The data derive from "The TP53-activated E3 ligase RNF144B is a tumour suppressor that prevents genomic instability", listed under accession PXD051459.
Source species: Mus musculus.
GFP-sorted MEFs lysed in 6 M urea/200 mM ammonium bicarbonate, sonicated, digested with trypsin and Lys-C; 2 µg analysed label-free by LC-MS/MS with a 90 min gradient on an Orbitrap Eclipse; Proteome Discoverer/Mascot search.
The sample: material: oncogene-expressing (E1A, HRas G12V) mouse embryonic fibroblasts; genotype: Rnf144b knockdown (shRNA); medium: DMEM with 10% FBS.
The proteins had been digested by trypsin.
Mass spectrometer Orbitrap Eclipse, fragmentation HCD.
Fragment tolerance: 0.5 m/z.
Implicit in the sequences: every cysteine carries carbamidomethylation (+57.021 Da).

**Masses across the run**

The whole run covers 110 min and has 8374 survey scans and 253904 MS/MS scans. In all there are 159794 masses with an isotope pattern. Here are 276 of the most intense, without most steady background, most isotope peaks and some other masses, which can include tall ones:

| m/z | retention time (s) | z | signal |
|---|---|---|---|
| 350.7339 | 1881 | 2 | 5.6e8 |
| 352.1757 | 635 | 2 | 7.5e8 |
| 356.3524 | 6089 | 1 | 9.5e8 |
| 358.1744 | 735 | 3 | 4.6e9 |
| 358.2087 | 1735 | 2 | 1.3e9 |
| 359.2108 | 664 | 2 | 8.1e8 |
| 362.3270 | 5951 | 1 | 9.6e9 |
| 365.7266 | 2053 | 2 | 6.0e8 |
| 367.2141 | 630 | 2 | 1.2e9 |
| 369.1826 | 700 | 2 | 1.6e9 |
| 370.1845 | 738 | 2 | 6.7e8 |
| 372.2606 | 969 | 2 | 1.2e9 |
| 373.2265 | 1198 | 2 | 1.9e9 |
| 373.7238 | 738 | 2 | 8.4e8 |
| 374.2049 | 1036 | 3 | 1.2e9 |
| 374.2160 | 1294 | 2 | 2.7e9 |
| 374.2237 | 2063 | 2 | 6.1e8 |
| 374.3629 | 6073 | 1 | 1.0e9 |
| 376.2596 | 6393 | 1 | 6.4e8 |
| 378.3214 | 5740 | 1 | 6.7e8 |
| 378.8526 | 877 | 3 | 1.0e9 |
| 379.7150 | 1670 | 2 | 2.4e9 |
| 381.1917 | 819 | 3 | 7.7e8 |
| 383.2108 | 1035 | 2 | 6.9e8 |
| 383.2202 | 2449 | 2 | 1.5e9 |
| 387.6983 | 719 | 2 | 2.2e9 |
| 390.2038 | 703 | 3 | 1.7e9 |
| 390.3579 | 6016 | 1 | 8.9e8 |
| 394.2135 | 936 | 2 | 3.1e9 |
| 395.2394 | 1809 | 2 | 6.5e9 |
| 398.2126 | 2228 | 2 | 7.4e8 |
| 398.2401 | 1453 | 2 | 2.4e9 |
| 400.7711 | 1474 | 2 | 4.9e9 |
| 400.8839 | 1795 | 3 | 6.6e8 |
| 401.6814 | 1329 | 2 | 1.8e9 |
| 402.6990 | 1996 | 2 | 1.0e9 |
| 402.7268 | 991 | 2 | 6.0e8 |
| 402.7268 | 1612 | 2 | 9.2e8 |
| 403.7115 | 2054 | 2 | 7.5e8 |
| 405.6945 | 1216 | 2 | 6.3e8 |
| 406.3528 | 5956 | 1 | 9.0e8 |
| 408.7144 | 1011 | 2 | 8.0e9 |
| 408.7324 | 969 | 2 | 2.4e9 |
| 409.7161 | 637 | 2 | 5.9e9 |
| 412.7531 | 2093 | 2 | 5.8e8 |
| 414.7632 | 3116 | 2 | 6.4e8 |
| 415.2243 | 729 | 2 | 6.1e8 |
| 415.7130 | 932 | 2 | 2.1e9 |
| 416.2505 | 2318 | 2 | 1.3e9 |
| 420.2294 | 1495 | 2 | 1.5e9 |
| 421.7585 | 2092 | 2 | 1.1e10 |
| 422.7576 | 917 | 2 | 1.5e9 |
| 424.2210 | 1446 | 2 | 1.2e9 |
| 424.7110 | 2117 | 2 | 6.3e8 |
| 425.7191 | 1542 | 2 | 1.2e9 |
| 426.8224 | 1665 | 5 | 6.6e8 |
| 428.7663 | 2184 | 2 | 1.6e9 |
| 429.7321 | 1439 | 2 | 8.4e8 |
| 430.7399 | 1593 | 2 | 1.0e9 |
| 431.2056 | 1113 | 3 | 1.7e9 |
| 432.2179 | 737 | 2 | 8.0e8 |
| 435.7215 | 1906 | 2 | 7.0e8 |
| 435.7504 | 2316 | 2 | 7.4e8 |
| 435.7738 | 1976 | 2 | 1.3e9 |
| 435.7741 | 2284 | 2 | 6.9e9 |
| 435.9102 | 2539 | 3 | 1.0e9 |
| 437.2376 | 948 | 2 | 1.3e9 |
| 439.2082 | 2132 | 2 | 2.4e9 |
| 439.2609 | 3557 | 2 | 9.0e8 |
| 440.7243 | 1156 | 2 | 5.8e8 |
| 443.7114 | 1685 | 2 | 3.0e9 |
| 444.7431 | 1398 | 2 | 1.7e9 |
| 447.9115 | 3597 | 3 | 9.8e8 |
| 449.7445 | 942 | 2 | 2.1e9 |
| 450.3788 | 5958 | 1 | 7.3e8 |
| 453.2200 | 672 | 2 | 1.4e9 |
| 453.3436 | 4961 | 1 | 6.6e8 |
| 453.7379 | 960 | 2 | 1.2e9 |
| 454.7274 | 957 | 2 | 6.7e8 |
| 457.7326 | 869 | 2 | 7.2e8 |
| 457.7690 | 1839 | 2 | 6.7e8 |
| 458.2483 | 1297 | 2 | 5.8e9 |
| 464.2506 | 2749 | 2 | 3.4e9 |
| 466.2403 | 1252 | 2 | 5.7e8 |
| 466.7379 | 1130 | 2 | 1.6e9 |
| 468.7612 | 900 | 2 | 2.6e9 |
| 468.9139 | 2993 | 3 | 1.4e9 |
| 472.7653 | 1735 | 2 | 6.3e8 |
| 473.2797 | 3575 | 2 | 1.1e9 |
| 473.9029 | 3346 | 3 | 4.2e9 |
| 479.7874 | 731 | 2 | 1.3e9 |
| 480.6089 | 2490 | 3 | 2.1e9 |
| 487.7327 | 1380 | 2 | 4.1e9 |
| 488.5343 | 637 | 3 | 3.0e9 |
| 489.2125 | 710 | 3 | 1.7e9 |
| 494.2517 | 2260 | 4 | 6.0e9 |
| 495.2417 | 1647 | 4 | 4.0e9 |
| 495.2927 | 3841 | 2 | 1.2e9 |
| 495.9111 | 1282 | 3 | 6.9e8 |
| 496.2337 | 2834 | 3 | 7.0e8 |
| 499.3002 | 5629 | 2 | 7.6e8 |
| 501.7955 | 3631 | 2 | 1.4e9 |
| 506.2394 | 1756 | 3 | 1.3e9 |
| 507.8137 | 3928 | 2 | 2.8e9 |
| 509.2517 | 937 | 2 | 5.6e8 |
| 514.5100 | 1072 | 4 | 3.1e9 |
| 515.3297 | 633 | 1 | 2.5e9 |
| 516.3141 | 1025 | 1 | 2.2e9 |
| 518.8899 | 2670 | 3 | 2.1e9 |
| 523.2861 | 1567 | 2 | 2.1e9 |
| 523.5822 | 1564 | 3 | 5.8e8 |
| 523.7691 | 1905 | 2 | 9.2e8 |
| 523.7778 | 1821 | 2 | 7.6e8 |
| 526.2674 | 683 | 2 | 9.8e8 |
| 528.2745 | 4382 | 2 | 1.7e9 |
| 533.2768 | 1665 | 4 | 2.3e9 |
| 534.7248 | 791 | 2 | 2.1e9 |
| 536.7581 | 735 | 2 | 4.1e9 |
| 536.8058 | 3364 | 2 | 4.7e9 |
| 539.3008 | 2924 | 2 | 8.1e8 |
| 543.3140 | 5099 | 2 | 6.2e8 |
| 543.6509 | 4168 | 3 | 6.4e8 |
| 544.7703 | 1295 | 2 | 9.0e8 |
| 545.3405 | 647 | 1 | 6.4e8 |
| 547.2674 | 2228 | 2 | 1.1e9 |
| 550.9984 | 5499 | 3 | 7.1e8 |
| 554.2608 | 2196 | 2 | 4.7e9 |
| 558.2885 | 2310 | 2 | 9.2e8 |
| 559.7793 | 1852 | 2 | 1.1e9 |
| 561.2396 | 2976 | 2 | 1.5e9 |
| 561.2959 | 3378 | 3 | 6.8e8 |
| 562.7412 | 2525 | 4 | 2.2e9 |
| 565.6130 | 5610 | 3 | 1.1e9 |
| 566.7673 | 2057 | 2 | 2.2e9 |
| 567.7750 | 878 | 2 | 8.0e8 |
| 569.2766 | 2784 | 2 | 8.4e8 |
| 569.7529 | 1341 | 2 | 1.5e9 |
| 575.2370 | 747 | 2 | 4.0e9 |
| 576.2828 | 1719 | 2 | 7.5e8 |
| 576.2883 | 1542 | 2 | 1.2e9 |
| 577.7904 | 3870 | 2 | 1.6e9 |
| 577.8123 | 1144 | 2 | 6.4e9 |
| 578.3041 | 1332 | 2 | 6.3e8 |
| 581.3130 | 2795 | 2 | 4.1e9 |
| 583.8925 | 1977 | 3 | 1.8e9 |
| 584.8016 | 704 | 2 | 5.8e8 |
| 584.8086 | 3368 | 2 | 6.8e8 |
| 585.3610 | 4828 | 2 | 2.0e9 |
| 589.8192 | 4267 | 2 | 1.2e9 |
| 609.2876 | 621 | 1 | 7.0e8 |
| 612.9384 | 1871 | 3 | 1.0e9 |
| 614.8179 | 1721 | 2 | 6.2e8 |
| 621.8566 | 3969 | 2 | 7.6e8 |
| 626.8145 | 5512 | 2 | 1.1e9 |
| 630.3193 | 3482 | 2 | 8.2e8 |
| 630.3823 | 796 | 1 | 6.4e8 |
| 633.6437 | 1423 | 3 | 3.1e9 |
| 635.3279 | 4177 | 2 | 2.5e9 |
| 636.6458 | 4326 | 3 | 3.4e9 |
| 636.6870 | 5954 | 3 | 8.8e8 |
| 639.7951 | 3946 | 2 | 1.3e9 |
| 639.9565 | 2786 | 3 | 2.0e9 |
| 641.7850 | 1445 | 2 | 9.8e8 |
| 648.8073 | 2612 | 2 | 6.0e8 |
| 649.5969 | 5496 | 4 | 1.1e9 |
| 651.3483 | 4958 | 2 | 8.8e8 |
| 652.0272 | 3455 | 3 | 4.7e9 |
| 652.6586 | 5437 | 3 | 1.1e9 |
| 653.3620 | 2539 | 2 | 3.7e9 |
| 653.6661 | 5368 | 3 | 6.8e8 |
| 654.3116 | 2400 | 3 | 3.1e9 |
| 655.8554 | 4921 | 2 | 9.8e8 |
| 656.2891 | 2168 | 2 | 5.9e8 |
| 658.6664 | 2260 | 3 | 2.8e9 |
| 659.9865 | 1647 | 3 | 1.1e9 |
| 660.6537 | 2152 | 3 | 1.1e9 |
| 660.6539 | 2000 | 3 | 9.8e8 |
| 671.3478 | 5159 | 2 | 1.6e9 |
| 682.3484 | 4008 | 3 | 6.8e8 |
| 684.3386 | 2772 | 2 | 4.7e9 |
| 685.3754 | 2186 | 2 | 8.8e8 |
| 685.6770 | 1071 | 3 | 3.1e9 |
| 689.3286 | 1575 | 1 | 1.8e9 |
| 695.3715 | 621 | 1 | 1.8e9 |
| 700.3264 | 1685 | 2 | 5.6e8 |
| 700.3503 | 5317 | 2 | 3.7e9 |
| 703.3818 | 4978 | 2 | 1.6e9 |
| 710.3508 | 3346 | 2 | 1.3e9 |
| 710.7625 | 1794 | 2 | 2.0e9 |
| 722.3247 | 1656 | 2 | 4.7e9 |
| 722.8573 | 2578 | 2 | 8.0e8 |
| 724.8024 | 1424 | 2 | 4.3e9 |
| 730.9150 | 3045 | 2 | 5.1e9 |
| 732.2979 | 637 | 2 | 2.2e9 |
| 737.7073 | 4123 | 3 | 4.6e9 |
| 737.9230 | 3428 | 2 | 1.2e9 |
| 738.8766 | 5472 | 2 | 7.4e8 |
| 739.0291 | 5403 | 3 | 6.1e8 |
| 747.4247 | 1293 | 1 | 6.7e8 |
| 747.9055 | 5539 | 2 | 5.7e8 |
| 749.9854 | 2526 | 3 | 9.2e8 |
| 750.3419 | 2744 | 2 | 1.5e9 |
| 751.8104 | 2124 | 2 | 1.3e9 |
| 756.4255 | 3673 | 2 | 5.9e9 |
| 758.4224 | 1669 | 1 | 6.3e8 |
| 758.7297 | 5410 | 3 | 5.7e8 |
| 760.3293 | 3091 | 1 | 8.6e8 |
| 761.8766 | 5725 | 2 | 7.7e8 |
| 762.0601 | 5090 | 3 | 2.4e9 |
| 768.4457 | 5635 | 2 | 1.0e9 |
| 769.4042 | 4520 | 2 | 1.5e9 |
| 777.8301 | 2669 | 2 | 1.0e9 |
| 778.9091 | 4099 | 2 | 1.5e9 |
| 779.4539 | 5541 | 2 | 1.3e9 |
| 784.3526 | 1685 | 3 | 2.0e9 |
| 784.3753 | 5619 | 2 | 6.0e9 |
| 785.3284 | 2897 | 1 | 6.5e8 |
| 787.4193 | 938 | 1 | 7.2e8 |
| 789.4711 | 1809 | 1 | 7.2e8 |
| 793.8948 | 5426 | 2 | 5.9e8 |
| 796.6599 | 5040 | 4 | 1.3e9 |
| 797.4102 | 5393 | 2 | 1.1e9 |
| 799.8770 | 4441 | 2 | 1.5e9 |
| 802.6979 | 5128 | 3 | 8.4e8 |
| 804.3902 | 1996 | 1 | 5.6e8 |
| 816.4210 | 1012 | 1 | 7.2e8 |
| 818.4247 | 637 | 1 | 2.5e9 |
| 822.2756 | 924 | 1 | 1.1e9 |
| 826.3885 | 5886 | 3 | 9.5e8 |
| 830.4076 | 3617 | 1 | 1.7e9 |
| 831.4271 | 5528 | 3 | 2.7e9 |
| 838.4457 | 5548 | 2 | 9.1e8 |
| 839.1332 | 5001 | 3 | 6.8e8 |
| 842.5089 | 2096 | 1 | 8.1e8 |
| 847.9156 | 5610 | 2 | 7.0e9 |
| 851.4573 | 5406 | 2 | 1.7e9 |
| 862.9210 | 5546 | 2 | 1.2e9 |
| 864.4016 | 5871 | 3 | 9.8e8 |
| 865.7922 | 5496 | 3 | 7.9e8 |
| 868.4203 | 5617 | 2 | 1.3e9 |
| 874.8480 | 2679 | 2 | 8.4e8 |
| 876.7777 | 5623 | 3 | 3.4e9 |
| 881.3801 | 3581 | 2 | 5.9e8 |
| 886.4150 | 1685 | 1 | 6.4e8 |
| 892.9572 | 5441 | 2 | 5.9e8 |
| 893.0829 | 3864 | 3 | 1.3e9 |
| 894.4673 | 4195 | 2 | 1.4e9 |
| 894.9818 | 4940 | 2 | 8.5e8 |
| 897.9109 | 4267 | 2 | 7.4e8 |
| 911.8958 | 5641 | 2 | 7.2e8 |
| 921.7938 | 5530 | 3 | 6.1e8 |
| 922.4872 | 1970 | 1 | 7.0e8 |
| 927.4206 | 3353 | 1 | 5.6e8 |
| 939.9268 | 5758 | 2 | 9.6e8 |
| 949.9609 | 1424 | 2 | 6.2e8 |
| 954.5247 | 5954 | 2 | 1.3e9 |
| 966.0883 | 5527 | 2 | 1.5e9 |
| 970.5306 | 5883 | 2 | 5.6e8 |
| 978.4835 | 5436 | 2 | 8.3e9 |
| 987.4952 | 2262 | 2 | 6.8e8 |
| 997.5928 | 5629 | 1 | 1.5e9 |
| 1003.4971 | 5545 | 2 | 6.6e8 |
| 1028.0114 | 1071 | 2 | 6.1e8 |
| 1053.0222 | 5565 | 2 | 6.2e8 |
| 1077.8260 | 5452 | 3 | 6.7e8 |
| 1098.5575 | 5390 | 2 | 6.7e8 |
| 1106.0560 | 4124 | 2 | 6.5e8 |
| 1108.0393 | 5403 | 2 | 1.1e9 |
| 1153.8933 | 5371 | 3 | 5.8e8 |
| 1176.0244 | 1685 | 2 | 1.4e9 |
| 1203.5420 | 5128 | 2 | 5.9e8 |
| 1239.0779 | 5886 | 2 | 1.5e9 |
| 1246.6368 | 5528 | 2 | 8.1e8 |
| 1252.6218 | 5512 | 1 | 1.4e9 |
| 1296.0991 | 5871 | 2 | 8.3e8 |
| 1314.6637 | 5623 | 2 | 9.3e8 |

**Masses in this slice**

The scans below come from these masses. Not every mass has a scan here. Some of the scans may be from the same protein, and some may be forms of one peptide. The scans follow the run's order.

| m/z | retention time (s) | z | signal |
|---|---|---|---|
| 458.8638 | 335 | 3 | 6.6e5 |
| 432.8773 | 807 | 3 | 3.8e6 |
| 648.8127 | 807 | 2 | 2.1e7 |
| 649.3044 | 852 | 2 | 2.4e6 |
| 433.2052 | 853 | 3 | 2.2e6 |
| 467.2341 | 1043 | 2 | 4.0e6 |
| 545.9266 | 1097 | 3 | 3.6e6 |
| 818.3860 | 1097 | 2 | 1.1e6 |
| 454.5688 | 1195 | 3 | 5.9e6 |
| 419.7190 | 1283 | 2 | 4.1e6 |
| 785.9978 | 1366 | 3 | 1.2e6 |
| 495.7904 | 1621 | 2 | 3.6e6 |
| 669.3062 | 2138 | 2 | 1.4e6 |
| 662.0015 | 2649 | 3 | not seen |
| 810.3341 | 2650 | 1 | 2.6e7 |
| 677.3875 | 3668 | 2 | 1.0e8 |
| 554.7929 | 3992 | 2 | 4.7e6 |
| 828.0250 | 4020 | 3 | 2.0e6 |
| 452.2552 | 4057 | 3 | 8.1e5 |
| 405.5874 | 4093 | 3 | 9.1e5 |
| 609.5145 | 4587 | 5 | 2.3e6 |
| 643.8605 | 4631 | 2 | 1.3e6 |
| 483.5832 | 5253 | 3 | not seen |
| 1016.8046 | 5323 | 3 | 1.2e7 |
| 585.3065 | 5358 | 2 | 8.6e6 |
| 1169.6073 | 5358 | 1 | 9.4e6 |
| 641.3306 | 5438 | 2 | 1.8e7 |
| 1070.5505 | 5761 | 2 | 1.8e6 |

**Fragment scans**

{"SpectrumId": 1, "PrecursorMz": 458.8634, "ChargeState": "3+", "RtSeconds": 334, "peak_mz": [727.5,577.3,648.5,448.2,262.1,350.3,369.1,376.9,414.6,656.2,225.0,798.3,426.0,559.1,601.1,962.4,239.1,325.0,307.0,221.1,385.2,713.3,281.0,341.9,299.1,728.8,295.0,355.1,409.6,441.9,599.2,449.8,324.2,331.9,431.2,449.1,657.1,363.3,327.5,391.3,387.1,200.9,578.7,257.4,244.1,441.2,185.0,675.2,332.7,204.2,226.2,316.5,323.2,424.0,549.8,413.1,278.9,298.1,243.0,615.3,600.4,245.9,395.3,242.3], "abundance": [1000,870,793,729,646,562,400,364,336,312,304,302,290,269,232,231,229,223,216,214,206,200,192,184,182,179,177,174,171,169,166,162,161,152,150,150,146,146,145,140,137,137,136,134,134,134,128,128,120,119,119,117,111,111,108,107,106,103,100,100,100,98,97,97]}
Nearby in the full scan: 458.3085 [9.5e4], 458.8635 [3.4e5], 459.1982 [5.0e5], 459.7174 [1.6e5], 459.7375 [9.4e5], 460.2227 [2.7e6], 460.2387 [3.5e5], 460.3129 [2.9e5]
Annotation: y2 +DK at 262.1, y3 +D at 376.9, y4 +A at 448.2, y5 +E at 577.3, y6 +A at 648.5, y10 at 962.4, y12++ +TH at 601.1, b4 at 413.1, b6 +GE at 599.2, b7 +G at 656.2, b8 +A at 727.5, b9 +A at 798.3, y2-H2O at 244.1, y4-NH3 at 431.2, y4 M+1 at 449.1, b7 M+1 at 657.1
Candidates, best first: {"SSTHGEGAAEADDK": "very strong"}
Source protein: E3 ubiquitin-protein ligase UHRF1 (Uhrf1, Q8VDF2)

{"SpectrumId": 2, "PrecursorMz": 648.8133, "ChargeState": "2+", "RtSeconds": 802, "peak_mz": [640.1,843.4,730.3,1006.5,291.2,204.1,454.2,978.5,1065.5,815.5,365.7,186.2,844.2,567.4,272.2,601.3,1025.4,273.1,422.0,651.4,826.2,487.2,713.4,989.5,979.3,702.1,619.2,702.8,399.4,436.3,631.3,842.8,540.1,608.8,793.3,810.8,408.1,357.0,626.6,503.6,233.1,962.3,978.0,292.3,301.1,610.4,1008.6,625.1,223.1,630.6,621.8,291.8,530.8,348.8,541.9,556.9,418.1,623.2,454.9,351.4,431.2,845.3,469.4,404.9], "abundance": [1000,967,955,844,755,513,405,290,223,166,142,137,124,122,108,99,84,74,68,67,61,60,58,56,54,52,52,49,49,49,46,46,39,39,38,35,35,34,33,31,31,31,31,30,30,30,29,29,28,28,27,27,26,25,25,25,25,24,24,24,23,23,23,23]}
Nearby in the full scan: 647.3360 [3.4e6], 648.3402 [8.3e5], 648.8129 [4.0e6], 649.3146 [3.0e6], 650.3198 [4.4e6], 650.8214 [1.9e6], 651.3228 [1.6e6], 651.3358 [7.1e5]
Annotation: y2 +GK at 204.1, y3 +S at 291.2, y4 +Y at 454.2, y5 +I at 567.4, y9 at 1025.4, b2 +RD at 272.2, b4 +NT at 487.2, b5 +N at 601.3, b6 +E at 730.3, b6++ at 365.7, b7 +I at 843.4, b8 +Y at 1006.5, y2-H2O at 186.2, y4-H2O at 436.3, b6-NH3 at 713.4, b8-NH3 at 989.5, a8 at 978.5, a9 at 1065.5, precursor-H2O++ at 640.1
Candidates, best first: {"RDNTNEIYSGK": "very strong"}
Source protein: Integrin beta-1 (Itgb1, P09055)

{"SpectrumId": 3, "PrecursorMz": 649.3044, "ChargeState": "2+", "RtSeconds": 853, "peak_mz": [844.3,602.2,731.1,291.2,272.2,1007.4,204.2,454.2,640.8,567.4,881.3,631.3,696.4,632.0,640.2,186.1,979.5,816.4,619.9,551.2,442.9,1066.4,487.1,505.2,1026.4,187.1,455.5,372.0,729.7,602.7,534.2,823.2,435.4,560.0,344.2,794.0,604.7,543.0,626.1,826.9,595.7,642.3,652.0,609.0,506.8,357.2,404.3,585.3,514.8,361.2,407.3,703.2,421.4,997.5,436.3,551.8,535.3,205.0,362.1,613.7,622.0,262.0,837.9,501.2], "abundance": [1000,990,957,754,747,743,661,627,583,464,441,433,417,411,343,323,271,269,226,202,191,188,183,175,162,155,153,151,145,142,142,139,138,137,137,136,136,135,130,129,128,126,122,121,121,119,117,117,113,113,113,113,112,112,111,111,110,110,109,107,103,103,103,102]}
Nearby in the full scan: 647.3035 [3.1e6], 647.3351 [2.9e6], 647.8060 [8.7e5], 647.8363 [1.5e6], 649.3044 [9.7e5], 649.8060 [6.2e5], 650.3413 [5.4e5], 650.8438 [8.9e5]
Compared with scan 2, the neutral mass is about 0.98 Da heavier. Shared peaks include that scan's b2, b4, y2, y3, y4 and y5.
Annotation: y2 +GK at 204.2, y3 +S at 291.2, y4 +Y at 454.2, y5 +I at 567.4, y6 +E at 696.4, y9 +NTN(+0.98) at 1026.4, b2 +RD at 272.2, b4 +NT at 487.1, b5 +N(+0.98) at 602.2, b6 +E at 731.1, b7 +I at 844.3, b8 +Y at 1007.4, y2-H2O at 186.1, precursor-H2O++ at 640.2
Candidates, best first: {"RDNTN(+0.98)EIYSGK": "strong"}
Source protein: Integrin beta-1 (Itgb1, P09055)

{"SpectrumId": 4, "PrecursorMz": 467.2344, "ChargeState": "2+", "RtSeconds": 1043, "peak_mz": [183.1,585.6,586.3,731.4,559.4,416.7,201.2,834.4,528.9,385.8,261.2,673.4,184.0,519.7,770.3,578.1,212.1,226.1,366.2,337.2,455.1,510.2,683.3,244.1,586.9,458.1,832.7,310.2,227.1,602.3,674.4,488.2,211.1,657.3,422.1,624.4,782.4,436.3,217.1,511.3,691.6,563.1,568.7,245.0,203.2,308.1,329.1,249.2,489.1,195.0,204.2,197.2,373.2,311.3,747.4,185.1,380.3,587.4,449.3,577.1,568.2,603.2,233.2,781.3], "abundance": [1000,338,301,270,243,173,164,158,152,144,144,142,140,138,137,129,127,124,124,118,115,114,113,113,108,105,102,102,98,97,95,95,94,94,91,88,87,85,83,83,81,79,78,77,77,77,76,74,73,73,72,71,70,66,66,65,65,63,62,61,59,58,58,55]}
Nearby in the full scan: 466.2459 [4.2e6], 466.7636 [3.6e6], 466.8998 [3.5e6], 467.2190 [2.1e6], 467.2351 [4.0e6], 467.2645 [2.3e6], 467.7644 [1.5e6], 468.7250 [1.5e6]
Annotation: no ion series assigned
Candidates, best first: none found

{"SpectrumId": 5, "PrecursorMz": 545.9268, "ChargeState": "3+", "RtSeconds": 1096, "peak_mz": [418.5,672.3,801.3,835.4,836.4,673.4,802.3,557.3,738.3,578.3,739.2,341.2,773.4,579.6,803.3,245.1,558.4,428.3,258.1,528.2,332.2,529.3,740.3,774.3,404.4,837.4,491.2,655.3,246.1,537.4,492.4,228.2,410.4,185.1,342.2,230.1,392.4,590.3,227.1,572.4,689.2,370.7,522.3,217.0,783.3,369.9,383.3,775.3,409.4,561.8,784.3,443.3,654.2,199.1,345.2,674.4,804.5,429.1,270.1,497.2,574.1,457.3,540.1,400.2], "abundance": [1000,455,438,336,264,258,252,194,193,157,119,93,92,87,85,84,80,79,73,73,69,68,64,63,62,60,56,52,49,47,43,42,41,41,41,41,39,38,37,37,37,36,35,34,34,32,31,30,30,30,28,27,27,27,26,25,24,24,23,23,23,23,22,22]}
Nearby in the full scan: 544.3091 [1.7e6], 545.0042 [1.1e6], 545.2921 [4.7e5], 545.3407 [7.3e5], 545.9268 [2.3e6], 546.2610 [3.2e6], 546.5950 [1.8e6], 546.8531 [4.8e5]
Annotation: y5 at 491.2, y6 +S at 578.3, y7 +C at 738.3, y8 +P at 835.4, y8++ at 418.5, b3 +RAL at 341.2, b4 +S at 428.3, b5 +E at 557.3, b6 +D at 672.3, b7 +E at 801.3, b6-NH3 at 655.3, b7-H2O at 783.3, a7 at 773.4, b4 M+1 at 429.1, b5 M+1 at 558.4, b6 M+1 at 673.4, y7 M+1 at 739.2, b7 M+1 at 802.3
Candidates, best first: {"RALSEDEPCSSSAVK": "very strong"}
Source protein: E3 ubiquitin-protein ligase UHRF1 (Uhrf1, Q8VDF2)

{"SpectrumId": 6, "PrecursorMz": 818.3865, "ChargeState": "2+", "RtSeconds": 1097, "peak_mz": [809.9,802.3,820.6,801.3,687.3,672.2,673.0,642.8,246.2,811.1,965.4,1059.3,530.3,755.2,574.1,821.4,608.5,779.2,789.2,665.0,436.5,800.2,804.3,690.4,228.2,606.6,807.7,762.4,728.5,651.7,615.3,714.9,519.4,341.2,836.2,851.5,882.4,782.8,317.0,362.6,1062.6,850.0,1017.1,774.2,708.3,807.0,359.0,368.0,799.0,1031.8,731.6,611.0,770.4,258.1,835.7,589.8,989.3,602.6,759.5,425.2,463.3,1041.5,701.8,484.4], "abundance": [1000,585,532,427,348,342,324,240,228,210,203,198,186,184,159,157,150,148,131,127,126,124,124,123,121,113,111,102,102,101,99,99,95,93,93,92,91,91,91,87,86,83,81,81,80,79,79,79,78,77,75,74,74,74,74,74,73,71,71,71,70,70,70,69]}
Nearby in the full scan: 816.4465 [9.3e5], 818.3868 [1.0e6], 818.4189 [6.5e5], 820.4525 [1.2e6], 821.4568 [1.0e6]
The same neutral mass as scan 5, at another charge and at about the same time. Shared peaks include that scan's b3, b6 and b7.
Annotation: y2 +VK at 246.2, y3 +A at 317.0, b3 +RAL at 341.2, b6 +SED at 672.2, b7 +E at 801.3, b9-NH3 at 1041.5, b2 or y2-H2O at 228.2
Candidates, best first: {"RALSEDEPCSSSAVK": "strong"}
Source protein: E3 ubiquitin-protein ligase UHRF1 (Uhrf1, Q8VDF2)

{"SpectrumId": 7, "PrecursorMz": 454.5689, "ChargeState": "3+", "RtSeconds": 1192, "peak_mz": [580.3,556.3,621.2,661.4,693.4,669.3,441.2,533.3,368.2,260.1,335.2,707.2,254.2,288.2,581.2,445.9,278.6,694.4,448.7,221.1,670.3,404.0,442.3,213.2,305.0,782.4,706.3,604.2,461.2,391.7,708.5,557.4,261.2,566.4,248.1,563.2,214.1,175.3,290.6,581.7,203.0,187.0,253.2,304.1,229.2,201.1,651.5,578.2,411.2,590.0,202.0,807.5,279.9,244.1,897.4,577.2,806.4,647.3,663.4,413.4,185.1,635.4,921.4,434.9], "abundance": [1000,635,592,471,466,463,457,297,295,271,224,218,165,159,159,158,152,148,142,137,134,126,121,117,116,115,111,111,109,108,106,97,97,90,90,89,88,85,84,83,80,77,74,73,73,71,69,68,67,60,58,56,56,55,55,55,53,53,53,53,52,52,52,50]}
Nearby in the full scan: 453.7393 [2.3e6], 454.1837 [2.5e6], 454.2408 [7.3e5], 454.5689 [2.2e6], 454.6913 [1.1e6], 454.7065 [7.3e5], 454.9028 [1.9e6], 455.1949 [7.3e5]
Annotation: y2 +ER at 304.1, y3 +H at 441.2, y3++ at 221.1, y4 +D at 556.3, y4++ at 278.6, y5 +L at 669.3, y5++ at 335.2, y6 +I at 782.4, y6++ at 391.7, y7 +D at 897.4, b2 +RP at 254.2, b3 +N at 368.2, b5 +PD at 580.3, b5++ at 290.6, b6 +I at 693.4, b7 +L at 806.4, b7++ at 404.0, b8 +D at 921.4, b8++ at 461.2, precursor-H2O+++ at 448.7, y3 M+1 at 442.3, y4 M+1 at 557.4, b5 M+1 at 581.2, y5 M+1 at 670.3, b6 M+1 at 694.4
Candidates, best first: {"RPNPDILDHER": "very strong"}
Source protein: Serine/arginine repetitive matrix protein 2 (Srrm2, Q8BTI8)

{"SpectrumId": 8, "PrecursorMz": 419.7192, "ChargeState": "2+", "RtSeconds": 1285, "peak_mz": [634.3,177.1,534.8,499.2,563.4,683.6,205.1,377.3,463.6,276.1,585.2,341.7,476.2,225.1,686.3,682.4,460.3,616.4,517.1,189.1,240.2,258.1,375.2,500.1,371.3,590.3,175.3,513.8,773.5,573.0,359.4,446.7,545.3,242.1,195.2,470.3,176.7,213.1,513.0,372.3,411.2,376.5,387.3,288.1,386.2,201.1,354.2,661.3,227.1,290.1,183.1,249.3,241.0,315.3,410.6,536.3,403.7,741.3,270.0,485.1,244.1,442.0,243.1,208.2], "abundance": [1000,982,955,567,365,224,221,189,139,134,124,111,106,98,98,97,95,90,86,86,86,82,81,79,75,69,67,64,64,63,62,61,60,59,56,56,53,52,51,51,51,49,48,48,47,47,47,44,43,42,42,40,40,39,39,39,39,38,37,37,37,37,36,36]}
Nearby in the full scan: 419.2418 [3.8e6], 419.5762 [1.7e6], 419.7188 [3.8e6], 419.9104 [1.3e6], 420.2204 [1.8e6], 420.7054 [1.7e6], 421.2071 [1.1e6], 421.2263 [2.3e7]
Annotation: y3 +TEK at 377.3, y4 +V at 476.2, y5 +S at 563.4, y6 +A at 634.3, b2 +GF at 205.1, y6-H2O at 616.4, a2 at 177.1, b3-H2O or y2-H2O at 258.1, b3 or y2 at 276.1
Candidates, best first: {"GFASVTEK": "very strong"}
Source protein: Dynein axonemal assembly factor 10 (Dnaaf10, Q8BGF3)

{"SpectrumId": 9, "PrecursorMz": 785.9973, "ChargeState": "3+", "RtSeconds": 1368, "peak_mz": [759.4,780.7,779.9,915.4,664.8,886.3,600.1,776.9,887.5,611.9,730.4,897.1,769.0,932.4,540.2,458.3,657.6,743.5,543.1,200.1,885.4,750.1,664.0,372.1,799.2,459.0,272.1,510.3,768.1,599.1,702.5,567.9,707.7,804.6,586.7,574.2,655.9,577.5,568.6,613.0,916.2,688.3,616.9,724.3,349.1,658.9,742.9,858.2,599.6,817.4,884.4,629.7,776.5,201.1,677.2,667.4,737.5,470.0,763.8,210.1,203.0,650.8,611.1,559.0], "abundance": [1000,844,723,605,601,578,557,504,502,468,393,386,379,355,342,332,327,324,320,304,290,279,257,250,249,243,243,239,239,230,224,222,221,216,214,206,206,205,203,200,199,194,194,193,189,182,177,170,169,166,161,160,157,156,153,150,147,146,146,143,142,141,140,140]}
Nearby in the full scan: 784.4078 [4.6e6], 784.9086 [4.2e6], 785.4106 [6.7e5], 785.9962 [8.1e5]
Annotation: y3 +SDK at 349.1, y7 at 759.4, y8 +V at 858.2, y9 +G at 915.4, y9++ at 458.3, y11++ +GY at 568.6, y12++ +S at 611.9, y16+++ at 543.1, b6 at 730.4, b7 +S at 817.4, b8 +D at 932.4, b9++ +S at 510.3, b10++ +D at 567.9, b14++ at 750.1, b15++ or b7-H2O at 799.2
Candidates, best first: {"ERDSELSDSDSGYGVGHSESDK": "very strong"}
Source protein: E3 ubiquitin-protein ligase UHRF1 (Uhrf1, Q8VDF2)

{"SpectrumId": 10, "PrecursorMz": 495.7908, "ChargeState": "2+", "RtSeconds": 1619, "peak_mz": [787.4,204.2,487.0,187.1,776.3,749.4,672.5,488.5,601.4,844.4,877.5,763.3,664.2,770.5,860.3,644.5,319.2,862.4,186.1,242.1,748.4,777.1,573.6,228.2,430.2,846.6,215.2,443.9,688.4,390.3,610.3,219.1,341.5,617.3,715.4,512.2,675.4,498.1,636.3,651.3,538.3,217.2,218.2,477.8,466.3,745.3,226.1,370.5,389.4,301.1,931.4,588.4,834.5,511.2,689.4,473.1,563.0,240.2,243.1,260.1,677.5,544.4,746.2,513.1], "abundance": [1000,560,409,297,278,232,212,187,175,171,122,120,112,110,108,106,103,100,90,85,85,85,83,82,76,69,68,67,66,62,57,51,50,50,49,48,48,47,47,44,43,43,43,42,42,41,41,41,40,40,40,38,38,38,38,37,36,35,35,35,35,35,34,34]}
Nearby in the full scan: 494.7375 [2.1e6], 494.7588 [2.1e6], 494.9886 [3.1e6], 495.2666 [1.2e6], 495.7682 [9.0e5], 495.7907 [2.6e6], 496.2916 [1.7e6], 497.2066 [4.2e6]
Annotation: y2 +GK at 204.2, y3 +D at 319.2, y4 +A at 390.3, y7 +IFL at 763.3, y8 +A at 834.5, b2 +RA at 228.2, b5 +IFL at 601.4, b6 +A at 672.5, b7 +D at 787.4, b8 +G at 844.4, y2-H2O at 186.1, y2-NH3 at 187.1, b7-NH3 at 770.5, a6 at 644.5, precursor-H2O++ at 487.0
Candidates, best first: {"RAIFLADGK": "very strong"}
Source protein: Coronin-1B (Coro1b, Q9WUM3)

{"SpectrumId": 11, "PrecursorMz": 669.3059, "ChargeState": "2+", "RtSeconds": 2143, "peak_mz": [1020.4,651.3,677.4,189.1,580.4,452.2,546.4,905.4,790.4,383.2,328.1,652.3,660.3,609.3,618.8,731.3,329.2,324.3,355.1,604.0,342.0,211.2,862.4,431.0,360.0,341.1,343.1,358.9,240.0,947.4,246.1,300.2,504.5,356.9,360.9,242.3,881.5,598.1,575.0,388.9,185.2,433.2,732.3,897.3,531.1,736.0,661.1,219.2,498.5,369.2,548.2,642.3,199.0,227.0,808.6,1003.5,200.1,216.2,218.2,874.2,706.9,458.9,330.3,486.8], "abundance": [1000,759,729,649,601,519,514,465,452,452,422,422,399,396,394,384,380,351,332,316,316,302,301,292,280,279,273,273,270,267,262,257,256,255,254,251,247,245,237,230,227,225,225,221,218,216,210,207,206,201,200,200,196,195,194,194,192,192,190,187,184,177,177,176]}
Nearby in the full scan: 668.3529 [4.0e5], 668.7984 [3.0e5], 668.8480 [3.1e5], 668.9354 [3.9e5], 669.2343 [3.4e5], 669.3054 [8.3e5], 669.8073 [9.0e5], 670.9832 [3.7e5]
Annotation: y2 +VK at 246.1, y3 +H at 383.2, y4 +Y at 546.4, y5 +M at 677.4, y6 +I at 790.4, y7 +D at 905.4, y8 +D at 1020.4, y10++ +SE at 618.8, b2 +TS at 189.1, b4 +ED at 433.2, b5 +D at 548.2, b3-H2O at 300.2, precursor-H2O++ at 660.3
Candidates, best first: {"TSEDDIMYHVK": "very strong"}
Source protein: E3 ubiquitin-protein ligase UHRF1 (Uhrf1, Q8VDF2)

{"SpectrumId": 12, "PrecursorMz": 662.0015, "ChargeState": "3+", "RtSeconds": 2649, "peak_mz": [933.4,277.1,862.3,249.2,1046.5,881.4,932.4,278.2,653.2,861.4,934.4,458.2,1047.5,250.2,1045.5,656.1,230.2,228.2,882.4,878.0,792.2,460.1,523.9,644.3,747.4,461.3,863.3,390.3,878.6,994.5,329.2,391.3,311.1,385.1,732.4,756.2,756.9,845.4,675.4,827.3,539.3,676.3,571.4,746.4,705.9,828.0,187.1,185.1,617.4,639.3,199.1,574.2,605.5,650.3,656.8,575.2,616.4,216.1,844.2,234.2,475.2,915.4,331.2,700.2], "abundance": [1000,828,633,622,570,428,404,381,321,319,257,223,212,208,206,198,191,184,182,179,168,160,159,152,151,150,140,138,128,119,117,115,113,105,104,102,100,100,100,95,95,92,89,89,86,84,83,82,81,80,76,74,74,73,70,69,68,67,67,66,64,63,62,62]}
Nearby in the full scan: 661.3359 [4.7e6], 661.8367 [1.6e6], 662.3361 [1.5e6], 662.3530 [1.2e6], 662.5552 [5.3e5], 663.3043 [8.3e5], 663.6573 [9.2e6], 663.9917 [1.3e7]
Annotation: y4 at 458.2, y5 +L at 571.4, y12++ at 705.9, y13++ +T at 756.2, y14++ +A at 792.2, y15++ +A at 827.3, y16++ +T at 878.0, b2 +TQ at 230.2, b3 +T at 331.2, b6 +AAT at 574.2, b16++ at 862.3, b4-NH3 at 385.1
Candidates, best first: {"TQTAATVEQCSVHLPVSR": "very strong"}
Source protein: Rho GTPase-activating protein 6 (Arhgap6, O54834)

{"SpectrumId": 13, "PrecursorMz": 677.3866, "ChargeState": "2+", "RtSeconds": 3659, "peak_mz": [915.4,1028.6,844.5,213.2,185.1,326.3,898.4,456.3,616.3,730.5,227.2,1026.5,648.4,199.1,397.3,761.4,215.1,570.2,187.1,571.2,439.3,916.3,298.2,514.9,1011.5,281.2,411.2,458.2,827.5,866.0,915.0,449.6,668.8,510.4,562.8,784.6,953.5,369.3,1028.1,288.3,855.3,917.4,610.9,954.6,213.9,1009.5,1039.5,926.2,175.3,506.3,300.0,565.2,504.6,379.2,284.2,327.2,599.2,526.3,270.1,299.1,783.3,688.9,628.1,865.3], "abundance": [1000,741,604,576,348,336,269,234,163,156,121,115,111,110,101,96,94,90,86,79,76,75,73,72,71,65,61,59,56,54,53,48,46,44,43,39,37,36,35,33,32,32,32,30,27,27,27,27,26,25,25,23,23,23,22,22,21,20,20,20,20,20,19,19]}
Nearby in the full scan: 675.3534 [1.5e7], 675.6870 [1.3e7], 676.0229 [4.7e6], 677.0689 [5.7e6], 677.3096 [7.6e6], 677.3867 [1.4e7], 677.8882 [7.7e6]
Annotation: y2 +LR at 288.3, y4 +PA at 456.3, y5 +C at 616.3, y6 +N at 730.5, y7 +N at 844.5, y8 +A at 915.4, y8++ at 458.2, y9 +L at 1028.6, y9++ at 514.9, b2 +LV at 213.2, b3 +I at 326.3, b5 +LA at 510.4, y9-NH3 at 1011.5, a2 at 185.1, a3 at 298.2, b8 or y8-NH3 at 898.4, y8 M+1 at 916.3
Candidates, best first: {"LVILANNCPALR": "very strong"}
Source protein: Large ribosomal subunit protein eL30 (Rpl30, P62889)

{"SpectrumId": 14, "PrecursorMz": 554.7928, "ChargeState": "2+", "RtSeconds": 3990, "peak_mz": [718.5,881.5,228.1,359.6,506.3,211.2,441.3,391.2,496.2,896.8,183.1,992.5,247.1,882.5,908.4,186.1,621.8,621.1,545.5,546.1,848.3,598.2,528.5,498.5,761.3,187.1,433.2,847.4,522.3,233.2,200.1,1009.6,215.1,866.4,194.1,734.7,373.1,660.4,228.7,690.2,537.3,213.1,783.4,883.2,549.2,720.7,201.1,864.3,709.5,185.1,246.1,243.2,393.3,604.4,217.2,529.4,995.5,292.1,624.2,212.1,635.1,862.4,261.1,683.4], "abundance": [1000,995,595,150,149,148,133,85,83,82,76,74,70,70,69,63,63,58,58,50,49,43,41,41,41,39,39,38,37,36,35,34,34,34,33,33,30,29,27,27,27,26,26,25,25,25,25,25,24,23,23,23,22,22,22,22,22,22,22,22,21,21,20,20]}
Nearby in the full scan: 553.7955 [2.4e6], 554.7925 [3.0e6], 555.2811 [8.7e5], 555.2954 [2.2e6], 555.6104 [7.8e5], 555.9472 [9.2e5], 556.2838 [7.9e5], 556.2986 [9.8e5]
Annotation: y2 +AR at 246.1, y3 +F at 393.3, y4 +L at 506.3, y6 +PD at 718.5, y6++ at 359.6, y7 +Y at 881.5, y7++ at 441.3, y8 +Q at 1009.6, b2 +VQ at 228.1, b3 +Y at 391.2, y5-NH3 at 604.4, y8-NH3 at 992.5, y8-H2O++ at 496.2, b2-NH3 at 211.2, b3-H2O at 373.1, a2 at 200.1, y7 M+1 at 882.5
Candidates, best first: {"VQYPDLFAR": "very strong"}
Source protein: Homeodomain protein EPX (Esx1, Q9Z2U3)

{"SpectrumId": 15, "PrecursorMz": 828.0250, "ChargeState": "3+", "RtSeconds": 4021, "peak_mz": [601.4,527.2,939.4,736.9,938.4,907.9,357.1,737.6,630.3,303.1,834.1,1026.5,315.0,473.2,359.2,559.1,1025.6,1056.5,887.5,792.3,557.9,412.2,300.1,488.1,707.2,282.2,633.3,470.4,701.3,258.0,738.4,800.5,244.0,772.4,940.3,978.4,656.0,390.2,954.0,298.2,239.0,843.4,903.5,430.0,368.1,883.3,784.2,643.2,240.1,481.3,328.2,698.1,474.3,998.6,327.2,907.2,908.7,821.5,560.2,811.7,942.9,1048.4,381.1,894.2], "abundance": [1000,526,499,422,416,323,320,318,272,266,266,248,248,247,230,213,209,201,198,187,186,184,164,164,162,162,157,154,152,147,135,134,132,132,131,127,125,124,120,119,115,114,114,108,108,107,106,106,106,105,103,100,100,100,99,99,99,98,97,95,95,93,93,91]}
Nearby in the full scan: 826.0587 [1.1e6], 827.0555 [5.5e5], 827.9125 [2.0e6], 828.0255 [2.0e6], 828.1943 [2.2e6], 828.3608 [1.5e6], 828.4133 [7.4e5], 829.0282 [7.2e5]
Annotation: y3 +PSR at 359.2, y4 +E at 488.1, y6 +AA at 630.3, y7 +A at 701.3, y8 +A at 772.4, y9 +D at 887.5, y12++ +PGC at 601.4, y16++ at 800.5, y19++ +PCV at 978.4, b4 at 412.2, b5 +D at 527.2, b8 +PCV at 883.3
Candidates, best first: {"(-17.03)-QTAQDPCVPDSVPGCDAAAAEPSR": "very strong"}
Source protein: RNA cytosine C(5)-methyltransferase NSUN2 (Nsun2, Q1HFZ0)

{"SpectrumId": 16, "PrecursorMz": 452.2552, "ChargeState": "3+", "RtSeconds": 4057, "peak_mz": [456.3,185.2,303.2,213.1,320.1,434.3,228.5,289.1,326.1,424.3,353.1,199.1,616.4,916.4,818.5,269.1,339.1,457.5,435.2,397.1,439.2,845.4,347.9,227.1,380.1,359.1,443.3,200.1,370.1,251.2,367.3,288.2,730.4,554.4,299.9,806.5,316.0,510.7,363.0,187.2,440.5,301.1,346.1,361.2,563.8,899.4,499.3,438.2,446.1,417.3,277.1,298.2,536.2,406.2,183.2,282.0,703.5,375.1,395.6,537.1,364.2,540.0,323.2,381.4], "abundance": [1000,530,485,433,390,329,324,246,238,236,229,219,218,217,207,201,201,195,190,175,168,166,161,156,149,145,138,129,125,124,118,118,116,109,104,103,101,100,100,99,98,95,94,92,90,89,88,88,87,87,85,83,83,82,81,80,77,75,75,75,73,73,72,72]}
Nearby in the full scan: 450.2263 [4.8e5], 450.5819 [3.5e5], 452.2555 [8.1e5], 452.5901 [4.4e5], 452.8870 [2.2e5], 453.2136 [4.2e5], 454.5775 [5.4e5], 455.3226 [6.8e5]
Against scan 13, this peptide measures about 0.99 Da heavier. Shared peaks include that scan's b2, y2, y4, y5 and y6.
Annotation: y2 +LR at 288.2, y3 +A at 359.1, y4 +P at 456.3, y4++ at 228.5, y5 +C at 616.4, y6 +N at 730.4, y7 +N(+0.98) at 845.4, y8 +A at 916.4, b2 +LV at 213.1, b4 +IL at 439.2, b7++ +AN(+0.98)N at 370.1, b8 +C at 899.4, y4-H2O at 438.2, a2 at 185.2, a3 at 298.2, y4 M+1 at 457.5
Candidates, best first: {"LVILAN(+0.98)NCPALR": "moderate", "LVILANN(+0.98)CPALR": "very weak"}
Source protein: Large ribosomal subunit protein eL30 (Rpl30, P62889)

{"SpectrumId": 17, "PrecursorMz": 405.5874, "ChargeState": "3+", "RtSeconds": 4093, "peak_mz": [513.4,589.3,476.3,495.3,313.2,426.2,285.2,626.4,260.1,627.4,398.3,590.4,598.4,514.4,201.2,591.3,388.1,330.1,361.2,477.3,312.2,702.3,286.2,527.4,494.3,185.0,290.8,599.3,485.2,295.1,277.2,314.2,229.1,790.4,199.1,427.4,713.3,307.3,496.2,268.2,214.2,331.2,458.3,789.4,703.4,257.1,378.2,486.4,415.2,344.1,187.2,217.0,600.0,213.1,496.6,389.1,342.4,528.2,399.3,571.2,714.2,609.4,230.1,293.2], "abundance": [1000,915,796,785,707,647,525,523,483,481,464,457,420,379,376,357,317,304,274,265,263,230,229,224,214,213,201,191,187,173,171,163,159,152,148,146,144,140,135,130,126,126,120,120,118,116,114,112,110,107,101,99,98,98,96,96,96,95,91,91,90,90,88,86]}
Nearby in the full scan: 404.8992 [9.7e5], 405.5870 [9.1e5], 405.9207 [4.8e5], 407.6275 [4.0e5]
Annotation: y2 +LK at 260.1, y3 +T at 361.2, y4 +D at 476.3, y5 +I at 589.3, y7 +SL at 789.4, b3 +RGV at 313.2, b4 +L at 426.2, b5 +S at 513.4, b5++ at 257.1, b6 +L at 626.4, y3-NH3 at 344.1, a3 at 285.2, y5++ or b3-H2O at 295.1, b4 M+1 at 427.4, y4 M+1 at 477.3, b5 M+1 at 514.4, y5 M+1 at 590.4
Candidates, best first: {"RGVLSLIDTLK": "very strong"}
Source protein: Amyloid beta precursor protein binding family B member 2 (Apbb2, Q9DBR4)

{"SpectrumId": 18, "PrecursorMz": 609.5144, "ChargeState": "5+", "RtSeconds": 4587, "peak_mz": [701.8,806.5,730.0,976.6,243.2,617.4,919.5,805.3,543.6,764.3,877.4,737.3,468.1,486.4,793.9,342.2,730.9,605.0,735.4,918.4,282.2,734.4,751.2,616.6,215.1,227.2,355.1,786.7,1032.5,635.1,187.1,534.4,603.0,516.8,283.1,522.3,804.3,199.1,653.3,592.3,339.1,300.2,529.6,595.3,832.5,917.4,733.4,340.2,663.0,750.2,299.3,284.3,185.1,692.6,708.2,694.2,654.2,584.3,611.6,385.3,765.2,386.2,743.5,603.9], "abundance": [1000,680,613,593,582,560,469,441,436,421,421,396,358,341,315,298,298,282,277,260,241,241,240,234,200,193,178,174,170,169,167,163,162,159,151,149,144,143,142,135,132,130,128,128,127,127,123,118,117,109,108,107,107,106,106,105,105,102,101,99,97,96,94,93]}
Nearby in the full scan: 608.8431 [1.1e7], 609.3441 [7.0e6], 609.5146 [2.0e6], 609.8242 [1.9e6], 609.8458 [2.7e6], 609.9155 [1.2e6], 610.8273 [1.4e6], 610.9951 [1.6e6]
Annotation: y4 at 486.4, y7 +TGV at 743.5, y13++ at 701.8, y13+++ at 468.1, y14++ +A at 737.3, y15+++ +L at 529.6, y17+++ +PE at 605.0, b4 at 595.3, b5 +L at 708.2, b8++ +FTE at 543.6, b12++ at 786.7, b11++ or b18+++ at 730.0
Candidates, best first: {"DRHWLFTEFPELAPSHSHLTGVPLEK": "strong"}
Source protein: tRNA N(3)-cytidine methyltransferase METTL2 (Mettl2, Q8BMK1)

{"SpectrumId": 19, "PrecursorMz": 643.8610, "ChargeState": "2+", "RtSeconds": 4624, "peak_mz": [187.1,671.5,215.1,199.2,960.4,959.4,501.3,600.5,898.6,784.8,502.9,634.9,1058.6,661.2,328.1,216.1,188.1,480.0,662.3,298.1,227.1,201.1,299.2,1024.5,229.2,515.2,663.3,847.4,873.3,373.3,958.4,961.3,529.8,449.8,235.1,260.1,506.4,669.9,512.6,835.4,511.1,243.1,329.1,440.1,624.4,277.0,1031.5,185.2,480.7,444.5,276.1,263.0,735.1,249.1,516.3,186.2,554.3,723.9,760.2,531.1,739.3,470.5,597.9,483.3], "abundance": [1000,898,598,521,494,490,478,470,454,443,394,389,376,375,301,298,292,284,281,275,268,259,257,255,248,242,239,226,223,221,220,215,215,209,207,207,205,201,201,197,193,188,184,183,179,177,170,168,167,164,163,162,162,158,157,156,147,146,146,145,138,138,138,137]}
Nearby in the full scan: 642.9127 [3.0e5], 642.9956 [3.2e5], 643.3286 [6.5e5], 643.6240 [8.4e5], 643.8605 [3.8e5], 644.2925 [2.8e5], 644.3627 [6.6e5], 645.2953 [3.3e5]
Annotation: y2 +LK at 260.1, y3 +L at 373.3, y4 +Q at 501.3, y5 +V at 600.5, y6 +A at 671.5, y7 +L at 784.8, y8 +N at 898.6, y8++ at 449.8, y9 +C at 1058.6, y9++ at 529.8, b2 +LD at 229.2, y4-H2O at 483.3, a2 at 201.1, precursor-H2O++ at 634.9
Candidates, best first: {"LDCNLAVQLLK": "very strong"}
Source protein: Tight junction-associated protein 1 (Tjap1, Q9DCD5)

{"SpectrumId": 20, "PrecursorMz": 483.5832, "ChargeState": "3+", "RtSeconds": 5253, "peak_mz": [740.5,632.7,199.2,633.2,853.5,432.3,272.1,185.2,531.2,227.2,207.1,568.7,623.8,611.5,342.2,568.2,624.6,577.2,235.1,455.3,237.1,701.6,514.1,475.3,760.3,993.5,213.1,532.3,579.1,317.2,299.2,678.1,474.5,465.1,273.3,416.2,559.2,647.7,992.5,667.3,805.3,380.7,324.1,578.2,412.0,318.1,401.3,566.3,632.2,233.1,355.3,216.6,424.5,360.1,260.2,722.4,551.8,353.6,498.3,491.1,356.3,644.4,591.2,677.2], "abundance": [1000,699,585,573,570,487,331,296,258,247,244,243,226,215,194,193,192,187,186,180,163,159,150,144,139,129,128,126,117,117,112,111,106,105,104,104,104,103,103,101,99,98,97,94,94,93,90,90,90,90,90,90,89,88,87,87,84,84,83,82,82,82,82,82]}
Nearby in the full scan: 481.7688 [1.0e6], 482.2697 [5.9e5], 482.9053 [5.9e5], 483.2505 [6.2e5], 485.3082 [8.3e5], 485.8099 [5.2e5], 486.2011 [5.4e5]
Annotation: y3 +QER at 432.3, y5 +SL at 632.7, y10++ at 568.2, y12++ +AK at 667.3, b5 at 498.3
Candidates, best first: {"NAKALACSSLQER isolated at M+1": "moderate"}
Source protein: Amyloid beta precursor protein binding family B member 2 (Apbb2, Q9DBR4), if the peptide is right

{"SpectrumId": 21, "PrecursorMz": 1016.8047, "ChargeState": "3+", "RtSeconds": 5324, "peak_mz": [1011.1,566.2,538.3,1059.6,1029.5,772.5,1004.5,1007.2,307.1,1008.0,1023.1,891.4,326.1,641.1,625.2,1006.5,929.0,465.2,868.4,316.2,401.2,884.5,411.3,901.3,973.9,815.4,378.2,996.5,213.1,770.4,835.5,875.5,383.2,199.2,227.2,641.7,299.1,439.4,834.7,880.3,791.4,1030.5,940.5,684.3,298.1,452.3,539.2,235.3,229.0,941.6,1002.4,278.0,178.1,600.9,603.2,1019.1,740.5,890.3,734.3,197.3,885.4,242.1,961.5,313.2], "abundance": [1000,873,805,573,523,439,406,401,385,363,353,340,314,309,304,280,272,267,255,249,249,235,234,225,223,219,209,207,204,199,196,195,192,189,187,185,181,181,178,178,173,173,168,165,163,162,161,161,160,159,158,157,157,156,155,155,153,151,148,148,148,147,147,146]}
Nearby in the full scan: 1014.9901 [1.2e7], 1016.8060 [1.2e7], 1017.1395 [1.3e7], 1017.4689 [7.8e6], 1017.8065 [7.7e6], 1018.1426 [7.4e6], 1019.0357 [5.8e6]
Annotation: y2 +CK at 307.1, y3 +A at 378.2, y4 +S at 465.2, y5 +C at 625.2, y5++ at 313.2, y6 +F at 772.5, y9 +GSL at 1029.5, y13++ at 791.4, y17++ at 1023.1, b2 +LD at 229.0, b3 +S at 316.2, b5 +LH at 566.2, b8 +PDL at 891.4, b9 +I at 1004.5, b13++ at 734.3, b3-H2O at 298.1, b4-H2O at 411.3, b15-H2O++ or y15-H2O++ at 875.5, y15++ or b15++ at 884.5, y9 M+1 at 1030.5
Candidates, best first: {"LDSLHPDLIYNVSWNHN(+0.98)GSLFCSACK": "moderate", "LDSLHPDLIYNVSWN(+0.98)HNGSLFCSACK": "very weak"}
Source protein: Coronin-1B (Coro1b, Q9WUM3)

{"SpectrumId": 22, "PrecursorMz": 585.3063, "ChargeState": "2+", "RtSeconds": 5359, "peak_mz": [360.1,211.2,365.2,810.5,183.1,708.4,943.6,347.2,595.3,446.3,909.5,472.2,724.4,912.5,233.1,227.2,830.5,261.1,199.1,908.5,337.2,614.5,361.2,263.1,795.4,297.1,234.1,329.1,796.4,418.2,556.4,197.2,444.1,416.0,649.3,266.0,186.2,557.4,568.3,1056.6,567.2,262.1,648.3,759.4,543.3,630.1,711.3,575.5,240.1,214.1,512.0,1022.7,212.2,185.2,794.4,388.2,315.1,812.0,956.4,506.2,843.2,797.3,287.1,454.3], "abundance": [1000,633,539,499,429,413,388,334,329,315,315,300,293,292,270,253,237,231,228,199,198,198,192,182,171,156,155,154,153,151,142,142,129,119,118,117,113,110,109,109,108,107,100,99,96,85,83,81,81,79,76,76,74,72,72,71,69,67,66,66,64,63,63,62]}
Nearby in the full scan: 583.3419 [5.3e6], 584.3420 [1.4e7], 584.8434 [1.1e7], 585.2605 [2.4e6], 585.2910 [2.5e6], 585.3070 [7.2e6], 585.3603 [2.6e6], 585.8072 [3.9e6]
Annotation: y2 +LM at 263.1, y3 +P at 360.1, y5 +PV at 556.4, y7 +PA at 724.4, b3 +MSQ at 347.2, b4 +V at 446.3, b5 +P at 543.3, b7 +AP at 711.3, b8 +V at 810.5, b3-H2O at 329.1, a4 at 418.2, y3 M+1 at 361.2
Candidates, best first: {"MSQVPAPVPLM": "very strong"}
Source protein: Serine/arginine repetitive matrix protein 2 (Srrm2, Q8BTI8)

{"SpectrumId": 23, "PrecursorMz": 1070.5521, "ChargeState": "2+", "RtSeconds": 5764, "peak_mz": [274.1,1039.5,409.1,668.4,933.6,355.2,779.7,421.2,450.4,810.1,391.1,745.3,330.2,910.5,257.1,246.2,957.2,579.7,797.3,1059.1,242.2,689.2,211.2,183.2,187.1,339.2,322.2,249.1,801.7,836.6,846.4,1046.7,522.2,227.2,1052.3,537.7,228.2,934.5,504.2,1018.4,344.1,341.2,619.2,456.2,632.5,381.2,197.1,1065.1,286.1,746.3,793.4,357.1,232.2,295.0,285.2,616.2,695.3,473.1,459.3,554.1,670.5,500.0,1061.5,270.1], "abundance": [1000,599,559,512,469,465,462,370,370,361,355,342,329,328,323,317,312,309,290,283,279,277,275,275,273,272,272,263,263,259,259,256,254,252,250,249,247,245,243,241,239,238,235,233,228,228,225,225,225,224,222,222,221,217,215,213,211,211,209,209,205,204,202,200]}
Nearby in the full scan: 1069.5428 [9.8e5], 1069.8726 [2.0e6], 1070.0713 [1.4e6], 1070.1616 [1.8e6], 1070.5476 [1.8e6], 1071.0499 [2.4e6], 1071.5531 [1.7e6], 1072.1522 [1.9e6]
Annotation: y3 +FQR at 450.4, y5 +AF at 668.4, y6 +E at 797.3, y7 +L at 910.5, y8 +E at 1039.5, y13++ at 810.1, b2 +IC at 274.1, b3 +F at 421.2, b4 +T at 522.2, b5 +P at 619.2, y2-H2O at 285.2, y2-NH3 at 286.1, b4-H2O at 504.2, a2 at 246.2, precursor-H2O++ at 1061.5
Candidates, best first: {"ICFTPIQLQELEAFFQR": "very strong"}
Source protein: Homeodomain protein EPX (Esx1, Q9Z2U3)

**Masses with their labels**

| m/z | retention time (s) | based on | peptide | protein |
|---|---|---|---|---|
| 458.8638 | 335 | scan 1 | SSTHGEGAAEADDK | Uhrf1 |
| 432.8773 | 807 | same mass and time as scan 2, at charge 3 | RDNTNEIYSGK | Itgb1 |
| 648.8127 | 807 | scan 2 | RDNTNEIYSGK | Itgb1 |
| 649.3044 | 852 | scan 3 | RDNTN(+0.98)EIYSGK | Itgb1 |
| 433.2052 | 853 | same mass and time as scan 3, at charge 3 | RDNTN(+0.98)EIYSGK | Itgb1 |
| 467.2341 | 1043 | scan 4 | not assigned | - |
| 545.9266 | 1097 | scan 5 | RALSEDEPCSSSAVK | Uhrf1 |
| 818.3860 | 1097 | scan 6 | RALSEDEPCSSSAVK | Uhrf1 |
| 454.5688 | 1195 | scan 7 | RPNPDILDHER | Srrm2 |
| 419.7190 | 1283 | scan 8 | GFASVTEK | Dnaaf10 |
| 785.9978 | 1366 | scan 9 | ERDSELSDSDSGYGVGHSESDK | Uhrf1 |
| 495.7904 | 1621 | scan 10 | RAIFLADGK | Coro1b |
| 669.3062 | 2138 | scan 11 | TSEDDIMYHVK | Uhrf1 |
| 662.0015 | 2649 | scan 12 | TQTAATVEQCSVHLPVSR | Arhgap6 |
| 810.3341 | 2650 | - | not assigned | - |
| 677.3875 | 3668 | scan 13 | LVILANNCPALR | Rpl30 |
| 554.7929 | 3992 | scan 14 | VQYPDLFAR | Esx1 |
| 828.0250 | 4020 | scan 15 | (-17.03)-QTAQDPCVPDSVPGCDAAAAEPSR | Nsun2 |
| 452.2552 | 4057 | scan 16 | LVILAN(+0.98)NCPALR (site uncertain) | Rpl30 |
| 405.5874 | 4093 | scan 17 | RGVLSLIDTLK | Apbb2 |
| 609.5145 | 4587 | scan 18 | DRHWLFTEFPELAPSHSHLTGVPLEK | Mettl2 |
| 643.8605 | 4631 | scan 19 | LDCNLAVQLLK | Tjap1 |
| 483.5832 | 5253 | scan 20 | NAKALACSSLQER isolated at M+1 (uncertain) | Apbb2, if the peptide is right |
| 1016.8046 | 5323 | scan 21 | LDSLHPDLIYNVSWNHN(+0.98)GSLFCSACK (site uncertain) | Coro1b |
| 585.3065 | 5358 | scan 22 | MSQVPAPVPLM | Srrm2 |
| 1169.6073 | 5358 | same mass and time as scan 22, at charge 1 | MSQVPAPVPLM | Srrm2 |
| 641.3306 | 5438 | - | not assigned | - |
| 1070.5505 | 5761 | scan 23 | ICFTPIQLQELEAFFQR | Esx1 |

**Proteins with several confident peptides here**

- Scans 1, 5, 6, 9 and 11: 4 peptides of E3 ubiquitin-protein ligase UHRF1 (Uhrf1, Q8VDF2). These scans cover residues 85-120 and 158-183 of its 782 residues.
- Scans 7 and 22: 2 peptides of Serine/arginine repetitive matrix protein 2 (Srrm2, Q8BTI8). These scans cover residues 52-62 and 2160-2170 of its 2703 residues.
- Scans 10 and 21: 2 peptides of Coronin-1B (Coro1b, Q9WUM3). These scans cover residues 171-196 and 225-233 of its 484 residues.
- Scans 14 and 23: 2 peptides of Homeodomain protein EPX (Esx1, Q9Z2U3). These scans cover residues 196-221 of its 387 residues.